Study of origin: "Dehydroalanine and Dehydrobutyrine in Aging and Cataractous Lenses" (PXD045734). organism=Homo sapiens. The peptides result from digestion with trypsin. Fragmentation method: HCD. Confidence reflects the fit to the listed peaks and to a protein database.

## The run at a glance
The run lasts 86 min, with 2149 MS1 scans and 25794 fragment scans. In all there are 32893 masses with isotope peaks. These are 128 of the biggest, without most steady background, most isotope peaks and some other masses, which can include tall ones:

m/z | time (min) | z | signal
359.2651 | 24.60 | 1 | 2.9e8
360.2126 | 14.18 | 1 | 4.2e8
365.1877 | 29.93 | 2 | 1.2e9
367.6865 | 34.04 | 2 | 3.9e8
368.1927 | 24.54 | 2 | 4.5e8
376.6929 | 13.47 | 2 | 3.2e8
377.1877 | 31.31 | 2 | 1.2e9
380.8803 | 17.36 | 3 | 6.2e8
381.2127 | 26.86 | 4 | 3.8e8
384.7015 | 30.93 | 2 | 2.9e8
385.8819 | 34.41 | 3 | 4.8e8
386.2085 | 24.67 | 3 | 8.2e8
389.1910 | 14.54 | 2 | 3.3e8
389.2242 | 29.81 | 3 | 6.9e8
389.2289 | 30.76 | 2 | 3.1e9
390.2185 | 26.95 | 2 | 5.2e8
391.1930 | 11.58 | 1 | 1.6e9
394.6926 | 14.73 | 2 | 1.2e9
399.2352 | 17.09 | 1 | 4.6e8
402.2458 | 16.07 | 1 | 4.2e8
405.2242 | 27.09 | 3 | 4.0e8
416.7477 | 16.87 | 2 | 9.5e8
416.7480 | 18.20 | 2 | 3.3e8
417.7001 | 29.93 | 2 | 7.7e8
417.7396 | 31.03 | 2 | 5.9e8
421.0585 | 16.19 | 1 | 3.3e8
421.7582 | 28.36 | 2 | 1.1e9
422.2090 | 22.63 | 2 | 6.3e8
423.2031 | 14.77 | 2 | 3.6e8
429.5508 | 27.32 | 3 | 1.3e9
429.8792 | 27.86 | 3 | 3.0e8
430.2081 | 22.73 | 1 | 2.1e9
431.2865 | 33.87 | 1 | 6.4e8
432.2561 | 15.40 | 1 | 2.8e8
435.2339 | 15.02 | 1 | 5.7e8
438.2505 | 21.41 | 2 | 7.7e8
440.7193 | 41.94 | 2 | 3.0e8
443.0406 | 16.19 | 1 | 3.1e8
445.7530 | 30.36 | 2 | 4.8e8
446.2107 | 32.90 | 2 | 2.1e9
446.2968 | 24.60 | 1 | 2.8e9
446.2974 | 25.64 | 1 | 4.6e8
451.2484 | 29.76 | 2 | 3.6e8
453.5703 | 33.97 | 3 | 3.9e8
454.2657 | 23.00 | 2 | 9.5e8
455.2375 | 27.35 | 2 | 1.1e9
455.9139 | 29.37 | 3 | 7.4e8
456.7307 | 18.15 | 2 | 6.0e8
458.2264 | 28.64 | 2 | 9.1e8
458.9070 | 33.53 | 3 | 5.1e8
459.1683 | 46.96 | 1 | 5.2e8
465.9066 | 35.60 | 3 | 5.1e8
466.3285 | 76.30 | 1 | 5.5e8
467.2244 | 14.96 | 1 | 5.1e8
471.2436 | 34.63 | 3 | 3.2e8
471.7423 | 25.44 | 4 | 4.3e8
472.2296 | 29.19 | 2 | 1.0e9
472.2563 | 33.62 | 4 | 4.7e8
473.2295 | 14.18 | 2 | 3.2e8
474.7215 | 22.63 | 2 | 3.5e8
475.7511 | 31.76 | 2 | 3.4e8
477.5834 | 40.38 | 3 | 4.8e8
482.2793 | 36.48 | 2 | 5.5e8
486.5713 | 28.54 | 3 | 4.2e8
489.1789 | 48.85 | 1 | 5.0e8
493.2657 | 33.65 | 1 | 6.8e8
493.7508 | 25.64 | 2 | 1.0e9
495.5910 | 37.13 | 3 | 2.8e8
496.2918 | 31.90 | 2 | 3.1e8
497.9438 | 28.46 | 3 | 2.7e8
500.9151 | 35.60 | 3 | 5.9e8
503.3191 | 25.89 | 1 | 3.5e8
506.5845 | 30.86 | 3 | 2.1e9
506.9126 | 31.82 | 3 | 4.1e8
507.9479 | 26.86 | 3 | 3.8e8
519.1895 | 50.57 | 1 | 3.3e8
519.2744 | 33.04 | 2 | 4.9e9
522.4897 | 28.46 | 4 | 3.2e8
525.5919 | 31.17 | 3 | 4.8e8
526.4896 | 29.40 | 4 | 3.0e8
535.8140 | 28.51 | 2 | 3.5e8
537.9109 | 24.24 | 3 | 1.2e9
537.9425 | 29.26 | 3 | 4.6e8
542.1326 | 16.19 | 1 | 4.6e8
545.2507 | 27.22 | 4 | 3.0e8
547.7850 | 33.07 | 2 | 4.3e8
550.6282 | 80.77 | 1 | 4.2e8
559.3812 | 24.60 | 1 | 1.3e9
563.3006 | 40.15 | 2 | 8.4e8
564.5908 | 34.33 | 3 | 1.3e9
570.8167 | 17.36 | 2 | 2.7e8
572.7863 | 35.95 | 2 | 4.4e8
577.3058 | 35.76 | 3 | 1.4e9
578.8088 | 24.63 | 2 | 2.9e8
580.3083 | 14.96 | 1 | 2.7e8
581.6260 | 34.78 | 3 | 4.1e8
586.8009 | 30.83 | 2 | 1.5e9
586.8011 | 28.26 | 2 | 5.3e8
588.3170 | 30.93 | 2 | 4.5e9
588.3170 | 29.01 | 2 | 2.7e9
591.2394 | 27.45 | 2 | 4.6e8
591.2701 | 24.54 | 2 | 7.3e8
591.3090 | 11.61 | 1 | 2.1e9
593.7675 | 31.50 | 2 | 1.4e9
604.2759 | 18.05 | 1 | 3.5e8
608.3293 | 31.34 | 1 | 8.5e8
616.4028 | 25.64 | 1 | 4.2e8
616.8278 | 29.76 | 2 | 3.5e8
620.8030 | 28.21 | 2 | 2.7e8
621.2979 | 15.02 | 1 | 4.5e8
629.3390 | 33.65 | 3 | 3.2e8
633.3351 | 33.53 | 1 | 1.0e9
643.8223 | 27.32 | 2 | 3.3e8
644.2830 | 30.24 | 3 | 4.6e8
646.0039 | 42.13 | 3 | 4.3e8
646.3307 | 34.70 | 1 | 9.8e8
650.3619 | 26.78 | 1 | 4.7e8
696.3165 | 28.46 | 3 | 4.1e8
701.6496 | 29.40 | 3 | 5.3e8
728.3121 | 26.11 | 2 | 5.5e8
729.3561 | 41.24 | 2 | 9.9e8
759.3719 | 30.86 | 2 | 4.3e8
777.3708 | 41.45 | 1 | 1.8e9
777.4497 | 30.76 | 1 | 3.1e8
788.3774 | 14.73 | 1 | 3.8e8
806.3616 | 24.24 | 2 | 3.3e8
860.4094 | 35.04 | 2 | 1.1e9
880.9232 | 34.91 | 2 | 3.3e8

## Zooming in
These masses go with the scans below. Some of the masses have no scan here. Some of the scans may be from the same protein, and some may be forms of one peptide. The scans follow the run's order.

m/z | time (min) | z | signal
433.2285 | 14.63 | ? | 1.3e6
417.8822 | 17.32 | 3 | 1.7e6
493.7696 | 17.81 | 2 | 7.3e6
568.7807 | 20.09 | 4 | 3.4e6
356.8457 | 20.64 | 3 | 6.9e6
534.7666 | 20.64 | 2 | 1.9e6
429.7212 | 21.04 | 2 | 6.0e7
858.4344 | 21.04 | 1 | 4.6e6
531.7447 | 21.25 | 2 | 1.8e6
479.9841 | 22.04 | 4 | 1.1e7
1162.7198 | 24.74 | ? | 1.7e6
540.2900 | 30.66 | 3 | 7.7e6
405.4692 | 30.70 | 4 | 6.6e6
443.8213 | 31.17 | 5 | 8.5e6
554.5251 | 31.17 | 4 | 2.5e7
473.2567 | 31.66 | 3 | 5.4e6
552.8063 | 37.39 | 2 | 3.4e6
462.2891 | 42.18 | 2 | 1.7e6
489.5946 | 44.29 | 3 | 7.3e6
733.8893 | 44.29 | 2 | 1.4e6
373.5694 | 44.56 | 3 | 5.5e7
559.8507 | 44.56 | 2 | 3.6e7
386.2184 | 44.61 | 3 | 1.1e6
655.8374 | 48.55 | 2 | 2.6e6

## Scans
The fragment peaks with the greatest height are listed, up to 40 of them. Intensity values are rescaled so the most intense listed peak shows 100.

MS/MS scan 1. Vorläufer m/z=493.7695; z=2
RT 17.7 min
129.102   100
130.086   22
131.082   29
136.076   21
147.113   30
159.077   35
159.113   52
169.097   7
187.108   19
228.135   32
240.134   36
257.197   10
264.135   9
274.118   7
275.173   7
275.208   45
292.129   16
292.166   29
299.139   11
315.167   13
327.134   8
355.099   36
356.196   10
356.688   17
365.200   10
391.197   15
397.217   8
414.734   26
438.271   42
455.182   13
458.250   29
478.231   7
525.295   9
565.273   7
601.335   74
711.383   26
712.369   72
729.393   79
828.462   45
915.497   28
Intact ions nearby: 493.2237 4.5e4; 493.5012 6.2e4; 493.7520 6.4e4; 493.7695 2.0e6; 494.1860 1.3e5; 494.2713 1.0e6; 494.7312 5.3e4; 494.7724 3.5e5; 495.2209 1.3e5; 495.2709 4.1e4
Fragment annotation: 147.113 (y1 +K), 275.208 (y2 +K), 438.271 (y3 +Y), 601.335 (y4 +Y), 729.393 (y5 +Q), 365.200 (y5^2), 828.462 (y6 +V), 414.734 (y6^2), 915.497 (y7 +S), 458.250 (y7^2), 159.077 (b2 +AS), 129.102 (y1-18), 130.086 (y1-17), 257.197 (y2-18), 712.369 (y5-17), 356.688 (y5-17^2), 240.134 (b3-18), 131.082 (a2), 159.113 (SV-28 internal), 169.097 (SV-18 internal), 187.108 (SV internal), 228.135 (VQ internal), 264.135 (QY-28 internal), 292.129 (QY internal), 292.166 (YK internal), 299.139 (YY-28 internal), 315.167 (SVQ internal), 327.134 (YY internal), 391.197 (VQY internal), 478.231 (SVQY internal), 136.076 (Imm-Y)
Sequences that fit:
  ASVQYYKK	almost certain

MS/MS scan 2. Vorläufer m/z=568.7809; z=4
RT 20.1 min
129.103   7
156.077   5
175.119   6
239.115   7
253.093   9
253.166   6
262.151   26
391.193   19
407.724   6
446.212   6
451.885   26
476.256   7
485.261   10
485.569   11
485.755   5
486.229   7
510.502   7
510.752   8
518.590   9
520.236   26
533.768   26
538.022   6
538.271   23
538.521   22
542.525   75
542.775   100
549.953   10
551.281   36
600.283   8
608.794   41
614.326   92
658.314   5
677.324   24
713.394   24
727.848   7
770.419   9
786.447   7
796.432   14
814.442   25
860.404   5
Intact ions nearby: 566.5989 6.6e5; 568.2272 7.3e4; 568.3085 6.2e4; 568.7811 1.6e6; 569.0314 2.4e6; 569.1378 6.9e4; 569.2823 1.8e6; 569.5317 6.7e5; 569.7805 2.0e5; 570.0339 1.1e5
Fragment annotation: 175.119 (y1 +R), 262.151 (y2 +S), 391.193 (y3 +E), 520.236 (y4 +E), 614.326 (b6), 713.394 (b7 +V), 814.442 (b8 +T), 407.724 (b8^2), 476.256 (b9^2 +H), 533.768 (b10^2 +D), 253.166 (b2-17), 796.432 (b8-18), 786.447 (a8)
Sequences that fit:
  LRGTADVTHDLQEM[Carbamidomethyl]KEESR	less likely
  LRGTADVTHDLQEMK[Carbamidomethyl]EESR	less likely
  LRGTADVTHDLQE[Carbamidomethyl]MKEESR	less likely

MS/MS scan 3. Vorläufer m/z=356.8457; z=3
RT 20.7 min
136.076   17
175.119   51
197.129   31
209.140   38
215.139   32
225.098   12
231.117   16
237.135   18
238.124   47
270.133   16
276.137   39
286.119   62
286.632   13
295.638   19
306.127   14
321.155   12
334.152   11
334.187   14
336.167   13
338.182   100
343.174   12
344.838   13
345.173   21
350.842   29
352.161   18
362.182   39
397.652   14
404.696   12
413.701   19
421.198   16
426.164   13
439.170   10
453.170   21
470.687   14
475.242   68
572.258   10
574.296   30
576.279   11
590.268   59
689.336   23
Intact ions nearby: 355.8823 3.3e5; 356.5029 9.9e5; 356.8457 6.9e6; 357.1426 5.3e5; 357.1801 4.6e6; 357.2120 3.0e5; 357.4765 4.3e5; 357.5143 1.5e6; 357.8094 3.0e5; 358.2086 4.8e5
Fragment annotation: 175.119 (y1 +R), 338.182 (y2 +Y), 475.242 (y3 +H), 238.124 (y3^2), 590.268 (y4 +N[Deamidated]), 295.638 (y4^2), 689.336 (y5 +V), 345.173 (y5^2), 413.701 (y6^2 +H), 276.137 (y6^3), 321.155 (y2-17), 572.258 (y4-18), 362.182 (b3-18), 576.279 (b5-18), 215.139 (a2), 350.842 (p-18^3), 209.140 (HV-28 internal), 237.135 (HV internal), 352.161 (HVN[Deamidated] internal), 136.076 (Imm-Y)
Sequences that fit:
  ELHVN[Deamidated]HYR	almost certain

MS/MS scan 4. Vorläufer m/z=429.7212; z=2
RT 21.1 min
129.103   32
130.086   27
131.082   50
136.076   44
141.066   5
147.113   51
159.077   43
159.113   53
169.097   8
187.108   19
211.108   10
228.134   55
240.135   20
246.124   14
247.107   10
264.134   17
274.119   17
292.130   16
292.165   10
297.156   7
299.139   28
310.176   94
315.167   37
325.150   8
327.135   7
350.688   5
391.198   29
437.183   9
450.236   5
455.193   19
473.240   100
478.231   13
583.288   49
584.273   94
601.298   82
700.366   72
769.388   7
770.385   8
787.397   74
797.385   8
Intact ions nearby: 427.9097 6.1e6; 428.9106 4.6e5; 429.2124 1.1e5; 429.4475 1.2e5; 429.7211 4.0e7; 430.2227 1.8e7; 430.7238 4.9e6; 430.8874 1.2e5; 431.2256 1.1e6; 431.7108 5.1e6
Relative to scan 1, this peptide measures about 128.10 Da lighter. The peaks in common include scan 1's b2 and y1. Shifted by that mass, divided by the ion's charge: scan 1's y3 to 310.176 (y2 here), y4 to 473.240 (y3 here), y5 to 601.298 (y4 here), y6 to 700.366 (y5 here), y6^2 to 350.688 (y5^2 here).
Fragment annotation: 147.113 (y1 +K), 310.176 (y2 +Y), 473.240 (y3 +Y), 601.298 (y4 +Q), 700.366 (y5 +V), 350.688 (y5^2), 787.397 (y6 +S), 159.077 (b2 +AS), 129.103 (y1-18), 130.086 (y1-17), 292.165 (y2-18), 583.288 (y4-18), 584.273 (y4-17), 769.388 (y6-18), 141.066 (b2-18), 240.135 (b3-18), 131.082 (a2), 159.113 (SV-28 internal), 169.097 (SV-18 internal), 187.108 (SV internal), 228.134 (VQ internal), 264.134 (QY-28 internal), 292.130 (QY internal), 297.156 (SVQ-18 internal), 299.139 (YY-28 internal), 315.167 (SVQ internal), 327.135 (YY internal), 391.198 (VQY internal), 455.193 (QYY internal), 478.231 (SVQY internal), 136.076 (Imm-Y)
Sequences that fit:
  ASVQYYK	almost certain

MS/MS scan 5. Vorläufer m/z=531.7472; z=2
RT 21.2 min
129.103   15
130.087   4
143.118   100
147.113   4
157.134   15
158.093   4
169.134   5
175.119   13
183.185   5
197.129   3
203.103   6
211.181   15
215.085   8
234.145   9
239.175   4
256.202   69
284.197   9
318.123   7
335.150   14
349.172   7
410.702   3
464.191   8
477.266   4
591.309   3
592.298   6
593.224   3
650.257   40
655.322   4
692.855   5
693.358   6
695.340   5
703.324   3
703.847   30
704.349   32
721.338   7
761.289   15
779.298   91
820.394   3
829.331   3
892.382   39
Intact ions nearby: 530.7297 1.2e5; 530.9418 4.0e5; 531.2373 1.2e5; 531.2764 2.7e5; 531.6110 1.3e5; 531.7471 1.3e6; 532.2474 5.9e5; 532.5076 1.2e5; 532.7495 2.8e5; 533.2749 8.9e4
Fragment annotation: 175.119 (y1 +R), 335.150 (y2 +C[Carbamidomethyl]), 464.191 (y3 +E), 650.257 (y5 +GE), 779.298 (y6 +E), 892.382 (y7 +L), 284.197 (b2 +[Carbamidomethyl]-LL), 158.093 (y1-17), 318.123 (y2-17), 761.289 (y6-18), 143.118 (a1), 256.202 (a2)
Sequences that fit:
  [Carbamidomethyl]-LLEGEEC[Carbamidomethyl]R	highly likely

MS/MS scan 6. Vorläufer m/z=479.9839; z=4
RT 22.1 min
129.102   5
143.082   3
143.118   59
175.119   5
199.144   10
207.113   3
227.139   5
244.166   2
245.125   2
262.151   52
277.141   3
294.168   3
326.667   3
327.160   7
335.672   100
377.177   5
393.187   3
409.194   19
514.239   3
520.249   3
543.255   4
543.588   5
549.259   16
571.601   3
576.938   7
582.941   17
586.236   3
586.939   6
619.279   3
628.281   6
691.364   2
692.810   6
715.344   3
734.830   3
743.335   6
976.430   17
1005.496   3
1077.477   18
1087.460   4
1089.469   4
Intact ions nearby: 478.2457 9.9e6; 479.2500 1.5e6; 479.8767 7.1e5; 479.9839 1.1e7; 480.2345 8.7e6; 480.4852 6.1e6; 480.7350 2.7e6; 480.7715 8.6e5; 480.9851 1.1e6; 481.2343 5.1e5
Fragment annotation: -
Sequences that fit: unidentified

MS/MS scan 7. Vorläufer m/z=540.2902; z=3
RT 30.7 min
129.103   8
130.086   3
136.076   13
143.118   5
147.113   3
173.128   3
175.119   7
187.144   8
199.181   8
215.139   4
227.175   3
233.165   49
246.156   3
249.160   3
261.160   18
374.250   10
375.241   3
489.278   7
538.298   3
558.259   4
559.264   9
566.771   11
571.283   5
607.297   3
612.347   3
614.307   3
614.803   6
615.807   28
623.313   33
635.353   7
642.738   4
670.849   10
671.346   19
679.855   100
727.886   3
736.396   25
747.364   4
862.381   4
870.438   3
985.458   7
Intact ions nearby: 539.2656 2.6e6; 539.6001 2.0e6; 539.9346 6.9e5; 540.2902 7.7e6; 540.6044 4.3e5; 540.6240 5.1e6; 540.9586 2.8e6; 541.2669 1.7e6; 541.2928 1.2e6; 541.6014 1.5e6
Fragment annotation: 147.113 (y1 +K), 489.278 (y4 +N[Deamidated]RA), 747.364 (y6 +EE), 566.771 (y9^2 +NRN[Deamidated]), 679.855 (y11^2 +LI), 736.396 (y12^2 +L), 261.160 (b2 +FL), 623.313 (b10^2), 129.103 (y1-18), 130.086 (y1-17), 558.259 (y9-17^2), 670.849 (y11-18^2), 671.346 (y11-17^2), 614.307 (b10-18^2), 233.165 (a2), 199.181 (LL-28 internal), 227.175 (LL internal)
Sequences that fit:
  FLLINRN[Deamidated]EEN[Deamidated]RAK	highly likely
  FLLIN[Deamidated]RNEEN[Deamidated]RAK	less likely

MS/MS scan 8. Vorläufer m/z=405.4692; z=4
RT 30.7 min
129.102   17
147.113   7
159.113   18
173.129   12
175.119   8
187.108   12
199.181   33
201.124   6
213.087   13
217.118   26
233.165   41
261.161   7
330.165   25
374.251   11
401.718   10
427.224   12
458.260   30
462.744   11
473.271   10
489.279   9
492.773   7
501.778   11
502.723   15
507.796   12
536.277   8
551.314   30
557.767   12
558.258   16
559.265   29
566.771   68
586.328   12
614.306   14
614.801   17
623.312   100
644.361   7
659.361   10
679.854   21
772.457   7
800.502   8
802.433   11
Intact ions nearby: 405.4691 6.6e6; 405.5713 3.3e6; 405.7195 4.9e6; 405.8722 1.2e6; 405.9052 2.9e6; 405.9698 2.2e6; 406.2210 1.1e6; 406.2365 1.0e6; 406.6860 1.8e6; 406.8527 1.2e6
Same neutral mass as scan 7, in a different charge state and at about the same time. Shared peaks include that scan's b2, b10^2, y1, y4, y9^2 and y11^2.
Fragment annotation: 147.113 (y1 +K), 489.279 (y4 +N[Deamidated]RA), 566.771 (y9^2), 679.854 (y11^2 +LI), 261.161 (b2 +FL), 374.251 (b3 +L), 623.312 (b10^2), 129.102 (y1-18), 201.124 (y2-17), 557.767 (y9-18^2), 558.258 (y9-17^2), 614.306 (b10-18^2), 614.801 (b10-17^2), 233.165 (a2)
Sequences that fit:
  FLLINRN[Deamidated]EEN[Deamidated]RAK	about even
  FLLIN[Deamidated]RNEEN[Deamidated]RAK	about even

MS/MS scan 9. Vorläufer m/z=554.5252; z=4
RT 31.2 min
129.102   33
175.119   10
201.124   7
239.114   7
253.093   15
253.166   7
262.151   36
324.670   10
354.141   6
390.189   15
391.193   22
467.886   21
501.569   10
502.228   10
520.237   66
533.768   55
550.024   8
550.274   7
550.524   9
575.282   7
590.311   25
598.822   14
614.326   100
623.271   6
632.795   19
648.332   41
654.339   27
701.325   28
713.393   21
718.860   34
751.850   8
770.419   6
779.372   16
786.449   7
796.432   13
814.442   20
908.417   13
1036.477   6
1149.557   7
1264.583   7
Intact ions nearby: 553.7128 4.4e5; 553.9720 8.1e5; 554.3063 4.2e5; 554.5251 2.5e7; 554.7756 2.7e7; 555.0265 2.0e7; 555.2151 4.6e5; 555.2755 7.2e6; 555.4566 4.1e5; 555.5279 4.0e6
Fragment annotation: 175.119 (y1 +R), 262.151 (y2 +S), 391.193 (y3 +E), 520.237 (y4 +E), 648.332 (y5 +K), 324.670 (y5^2), 779.372 (y6 +M), 390.189 (y6^2), 908.417 (y7 +E), 1036.477 (y8 +Q), 1149.557 (y9 +L), 575.282 (y9^2), 1264.583 (y10 +D), 632.795 (y10^2), 701.325 (y11^2 +H), 467.886 (y11^3), 751.850 (y12^2 +T), 501.569 (y12^3), 614.326 (b6), 713.393 (b7 +V), 814.442 (b8 +T), 533.768 (b10^2 +HD), 590.311 (b11^2 +L), 654.339 (b12^2 +Q), 718.860 (b13^2 +E), 502.228 (y4-18), 253.166 (b2-17), 796.432 (b8-18), 786.449 (a8), 550.024 (p-18^4), 550.274 (p-17^4), 201.124 (VT internal), 239.114 (TH internal), 253.093 (HD internal), 354.141 (THD internal), 550.524 (p-17^4+i)
Sequences that fit:
  LRGTADVTHDLQEMKEESR	almost certain

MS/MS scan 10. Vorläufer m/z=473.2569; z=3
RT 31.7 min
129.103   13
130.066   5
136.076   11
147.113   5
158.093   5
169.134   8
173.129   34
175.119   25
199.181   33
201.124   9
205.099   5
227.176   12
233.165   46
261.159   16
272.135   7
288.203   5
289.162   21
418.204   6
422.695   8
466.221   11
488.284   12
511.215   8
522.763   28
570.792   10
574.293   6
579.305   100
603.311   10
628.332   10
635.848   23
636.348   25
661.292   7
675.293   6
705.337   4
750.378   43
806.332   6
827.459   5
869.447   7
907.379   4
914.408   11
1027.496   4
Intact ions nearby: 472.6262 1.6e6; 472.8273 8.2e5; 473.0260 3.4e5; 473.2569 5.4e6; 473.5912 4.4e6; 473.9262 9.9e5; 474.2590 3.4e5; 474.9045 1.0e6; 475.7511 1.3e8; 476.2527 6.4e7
Compared with scan 7, this peptide measures about 201.10 Da lighter. Shared peaks include scan 7's b2. Shifted by that mass, divided by the ion's charge: that scan's y9^2 to 466.221 (y7^2 here), y11^2 to 579.305 (y9^2 here), y12^2 to 635.848 (y10^2 here).
Fragment annotation: 175.119 (y1 +R), 289.162 (y2 +N), 418.204 (y3 +E), 661.292 (y5 +NE), 466.221 (y7^2 +NR), 522.763 (y8^2 +I), 579.305 (y9^2 +L), 635.848 (y10^2 +L), 261.159 (b2 +FL), 158.093 (y1-17), 272.135 (y2-17), 914.408 (y7-17), 1027.496 (y8-17), 570.792 (y9-17^2), 233.165 (a2), 199.181 (LL-28 internal), 227.176 (LL internal), 636.348 (y10^2+i)
Sequences that fit:
  FLLINRNEENR	almost certain

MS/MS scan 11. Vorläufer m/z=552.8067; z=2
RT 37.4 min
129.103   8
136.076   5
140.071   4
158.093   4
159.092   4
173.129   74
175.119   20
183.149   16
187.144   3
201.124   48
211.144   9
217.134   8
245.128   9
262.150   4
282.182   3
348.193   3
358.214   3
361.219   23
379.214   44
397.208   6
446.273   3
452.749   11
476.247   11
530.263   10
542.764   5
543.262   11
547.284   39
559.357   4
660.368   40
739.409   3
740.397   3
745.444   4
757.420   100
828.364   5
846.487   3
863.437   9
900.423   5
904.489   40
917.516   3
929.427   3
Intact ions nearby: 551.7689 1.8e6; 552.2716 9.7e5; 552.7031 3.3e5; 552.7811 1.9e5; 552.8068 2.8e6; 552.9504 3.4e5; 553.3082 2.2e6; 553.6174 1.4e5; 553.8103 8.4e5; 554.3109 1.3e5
Fragment annotation: 175.119 (y1 +R), 262.150 (y2 +S), 361.219 (y3 +V), 476.247 (y4 +D), 547.284 (y5 +A), 660.368 (y6 +L), 757.420 (y7 +P), 379.214 (y7^2), 904.489 (y8 +F), 452.749 (y8^2), 201.124 (b2 +TV), 348.193 (b3 +F), 158.093 (y1-17), 245.128 (y2-17), 739.409 (y7-18), 740.397 (y7-17), 173.129 (a2), 183.149 (PL-28 internal), 211.144 (PL internal), 282.182 (PLA internal), 358.214 (FPL internal), 397.208 (PLAD internal)
Sequences that fit:
  TVFPLADVSR	almost certain

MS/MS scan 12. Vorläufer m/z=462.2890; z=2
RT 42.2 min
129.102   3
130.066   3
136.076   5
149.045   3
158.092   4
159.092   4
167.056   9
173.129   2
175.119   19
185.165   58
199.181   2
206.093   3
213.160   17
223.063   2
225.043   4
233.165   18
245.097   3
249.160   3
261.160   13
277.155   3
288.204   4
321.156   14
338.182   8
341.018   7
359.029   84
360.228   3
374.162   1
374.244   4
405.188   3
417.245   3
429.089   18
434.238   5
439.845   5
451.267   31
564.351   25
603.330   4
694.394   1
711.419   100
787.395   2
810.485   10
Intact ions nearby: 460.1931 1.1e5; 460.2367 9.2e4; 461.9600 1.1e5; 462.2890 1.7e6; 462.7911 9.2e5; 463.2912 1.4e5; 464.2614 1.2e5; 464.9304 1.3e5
Fragment annotation: 175.119 (y1 +R), 338.182 (y2 +Y), 451.267 (y3 +I), 564.351 (y4 +I), 711.419 (y5 +F), 810.485 (y6 +V), 213.160 (b2 +LV), 360.228 (b3 +F), 158.092 (y1-17), 321.156 (y2-17), 434.238 (y3-17), 694.394 (y5-17), 185.165 (a2), 233.165 (FI-28 internal), 249.160 (IY-28 internal), 261.160 (FI internal), 277.155 (IY internal), 374.244 (FII internal), 136.076 (Imm-Y)
Sequences that fit:
  LVFIIYR	almost certain

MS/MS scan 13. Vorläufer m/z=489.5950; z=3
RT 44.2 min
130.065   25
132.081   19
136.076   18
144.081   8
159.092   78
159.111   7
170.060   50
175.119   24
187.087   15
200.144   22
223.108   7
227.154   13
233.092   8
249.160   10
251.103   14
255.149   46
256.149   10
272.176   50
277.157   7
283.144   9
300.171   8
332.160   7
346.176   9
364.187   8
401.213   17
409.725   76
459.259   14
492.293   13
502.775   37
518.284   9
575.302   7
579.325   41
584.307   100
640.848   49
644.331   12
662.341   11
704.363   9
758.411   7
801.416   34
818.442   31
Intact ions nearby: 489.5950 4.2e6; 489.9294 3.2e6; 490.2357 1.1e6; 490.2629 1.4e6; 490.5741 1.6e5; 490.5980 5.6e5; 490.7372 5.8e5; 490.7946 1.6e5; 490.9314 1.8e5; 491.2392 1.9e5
Fragment annotation: 175.119 (y1 +R), 818.442 (y6), 409.725 (y6^2), 459.259 (y7^2 +V), 502.775 (y8^2 +S), 584.307 (y9^2 +Y), 640.848 (y10^2 +L), 300.171 (b2 +WL), 518.284 (y4-17), 704.363 (y5-17), 801.416 (y6-17), 401.213 (y6-17^2), 575.302 (y9-18^2), 272.176 (a2), 223.108 (YS-28 internal), 233.092 (YS-18 internal), 249.160 (LY-28 internal), 251.103 (YS internal), 277.157 (LY internal), 346.176 (LYS-18 internal), 364.187 (LYS internal), 644.331 (PWGFR internal), 136.076 (Imm-Y), 159.092 (Imm-W)
Sequences that fit:
  WLYSVPWGFRR	almost certain

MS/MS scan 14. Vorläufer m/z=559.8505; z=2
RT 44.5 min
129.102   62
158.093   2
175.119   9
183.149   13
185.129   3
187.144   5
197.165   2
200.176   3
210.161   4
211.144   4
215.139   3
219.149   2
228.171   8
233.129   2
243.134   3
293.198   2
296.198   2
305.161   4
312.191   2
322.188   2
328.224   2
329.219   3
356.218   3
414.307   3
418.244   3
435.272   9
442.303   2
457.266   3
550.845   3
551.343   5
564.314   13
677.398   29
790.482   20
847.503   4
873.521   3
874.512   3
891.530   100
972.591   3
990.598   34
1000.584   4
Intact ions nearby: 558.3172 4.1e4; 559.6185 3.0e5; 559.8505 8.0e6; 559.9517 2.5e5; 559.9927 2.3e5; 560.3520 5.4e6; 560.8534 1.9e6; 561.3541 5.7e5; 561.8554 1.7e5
Fragment annotation: 175.119 (y1 +R), 322.188 (y2 +F), 435.272 (y3 +L), 564.314 (y4 +E), 677.398 (y5 +L), 790.482 (y6 +I), 891.530 (y7 +T), 990.598 (y8 +V), 228.171 (b2 +KV), 329.219 (b3 +T), 442.303 (b4 +I), 158.093 (y1-17), 305.161 (y2-17), 418.244 (y3-17), 873.521 (y7-18), 972.591 (y8-18), 210.161 (b2-18), 211.144 (b2-17), 312.191 (b3-17), 200.176 (a2), 414.307 (a4), 550.845 (p-18^2), 551.343 (p-17^2), 187.144 (TI-28 internal), 215.139 (TI internal), 243.134 (LE internal), 328.224 (TIL internal), 356.218 (ILE internal), 457.266 (TILE internal)
Sequences that fit:
  KVTILELFR	almost certain

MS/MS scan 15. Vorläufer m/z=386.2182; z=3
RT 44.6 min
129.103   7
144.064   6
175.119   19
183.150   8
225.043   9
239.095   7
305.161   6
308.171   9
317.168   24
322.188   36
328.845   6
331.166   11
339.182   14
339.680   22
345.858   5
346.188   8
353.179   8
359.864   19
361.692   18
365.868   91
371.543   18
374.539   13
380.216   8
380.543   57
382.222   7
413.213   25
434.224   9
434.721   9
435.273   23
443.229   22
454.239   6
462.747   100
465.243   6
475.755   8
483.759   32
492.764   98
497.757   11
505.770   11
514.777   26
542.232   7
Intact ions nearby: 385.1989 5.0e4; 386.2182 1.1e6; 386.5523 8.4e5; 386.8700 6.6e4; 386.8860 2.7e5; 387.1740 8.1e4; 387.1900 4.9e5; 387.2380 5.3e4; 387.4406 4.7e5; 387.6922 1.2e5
Relative to scan 14, the neutral mass is about 37.95 Da heavier. Shared peaks include that scan's y1, y2 and y3.
Fragment annotation: 175.119 (y1 +R), 322.188 (y2 +F), 435.273 (y3 +L), 465.243 (y7^2), 514.777 (y8^2 +V), 361.692 (b6^2), 305.161 (y2-17), 505.770 (y8-18^2), 353.179 (b6-17^2), 380.216 (p-18^3), 380.543 (p-17^3)
Sequences that fit:
  KVTILELFR + a calcium ion in place of two protons (+37.947 Da) (site open)	highly likely

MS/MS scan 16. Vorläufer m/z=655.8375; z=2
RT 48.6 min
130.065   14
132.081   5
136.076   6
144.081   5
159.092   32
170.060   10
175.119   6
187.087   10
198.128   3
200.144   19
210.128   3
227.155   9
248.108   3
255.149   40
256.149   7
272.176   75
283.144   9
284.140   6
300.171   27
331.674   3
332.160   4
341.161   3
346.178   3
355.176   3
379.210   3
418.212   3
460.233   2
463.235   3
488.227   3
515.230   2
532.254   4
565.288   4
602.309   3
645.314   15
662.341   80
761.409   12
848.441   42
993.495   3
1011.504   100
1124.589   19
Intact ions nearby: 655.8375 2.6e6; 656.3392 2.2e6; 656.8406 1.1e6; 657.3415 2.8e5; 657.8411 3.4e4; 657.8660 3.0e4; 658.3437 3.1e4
Compared with scan 13, this peptide measures about 156.10 Da lighter. The peaks in common include scan 13's b2 and y1. Moved by the same mass, divided by the ion's charge: scan 13's y6 to 662.341 (y5 here), y6^2 to 331.674 (y5^2 here).
Fragment annotation: 175.119 (y1 +R), 379.210 (y3 +GF), 565.288 (y4 +W), 662.341 (y5 +P), 331.674 (y5^2), 761.409 (y6 +V), 848.441 (y7 +S), 1011.504 (y8 +Y), 1124.589 (y9 +L), 300.171 (b2 +WL), 463.235 (b3 +Y), 645.314 (y5-17), 993.495 (y8-18), 532.254 (b4-18), 272.176 (a2), 284.140 (PW internal), 341.161 (PWG internal), 488.227 (PWGF internal), 136.076 (Imm-Y), 159.092 (Imm-W)
Sequences that fit:
  WLYSVPWGFR	almost certain

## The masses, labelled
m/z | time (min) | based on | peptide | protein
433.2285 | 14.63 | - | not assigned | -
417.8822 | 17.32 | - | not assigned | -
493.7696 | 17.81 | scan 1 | ASVQYYKK | LCTL
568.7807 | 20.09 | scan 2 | LRGTADVTHDLQEM[Carbamidomethyl]KEESR (only a guess) | SLC2A1, if the peptide is right
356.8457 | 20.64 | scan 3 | ELHVN[Deamidated]HYR | LCTL
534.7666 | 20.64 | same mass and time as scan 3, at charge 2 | ELHVN[Deamidated]HYR | LCTL
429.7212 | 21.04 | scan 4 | ASVQYYK | LCTL
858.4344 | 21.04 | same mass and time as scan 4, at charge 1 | ASVQYYK | LCTL
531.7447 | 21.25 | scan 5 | [Carbamidomethyl]-LLEGEEC[Carbamidomethyl]R | KRT2 (or a close relative), a contaminant
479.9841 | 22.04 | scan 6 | not assigned | -
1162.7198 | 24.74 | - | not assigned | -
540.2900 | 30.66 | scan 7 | FLLINRN[Deamidated]EEN[Deamidated]RAK (site uncertain) | SLC2A1
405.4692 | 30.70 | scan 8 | FLLINRN[Deamidated]EEN[Deamidated]RAK (site uncertain) | SLC2A1
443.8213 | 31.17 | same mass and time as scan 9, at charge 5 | LRGTADVTHDLQEMKEESR | SLC2A1
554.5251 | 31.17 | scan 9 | LRGTADVTHDLQEMKEESR | SLC2A1
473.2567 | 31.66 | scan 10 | FLLINRNEENR | SLC2A1
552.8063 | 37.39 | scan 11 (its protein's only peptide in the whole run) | TVFPLADVSR | CEMIP2 (rests on one peptide)
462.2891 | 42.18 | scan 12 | LVFIIYR | ADGRL2
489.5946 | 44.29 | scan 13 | WLYSVPWGFRR | LCTL
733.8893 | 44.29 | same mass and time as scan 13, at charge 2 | WLYSVPWGFRR | LCTL
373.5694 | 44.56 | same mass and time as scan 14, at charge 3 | KVTILELFR | SLC2A1
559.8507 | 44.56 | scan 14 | KVTILELFR | SLC2A1
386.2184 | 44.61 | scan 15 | KVTILELFR with a calcium ion in place of two protons (+37.947 Da); the site is not settled | SLC2A1
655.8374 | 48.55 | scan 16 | WLYSVPWGFR | LCTL

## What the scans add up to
- Scans 1, 3, 4, 13 and 16: 5 peptides of Lactase-like protein (LCTL, Q6UWM7). These scans cover residues 102-109, 383-393 and 489-496 of its 567 residues.
- Scans 7, 8, 9, 10, 14 and 15: 4 peptides of Solute carrier family 2, facilitated glucose transporter member 1 (SLC2A1, P11166). These scans cover residues 213-225, 231-249 and 256-264 of its 492 residues. Scan 2 may belong here too.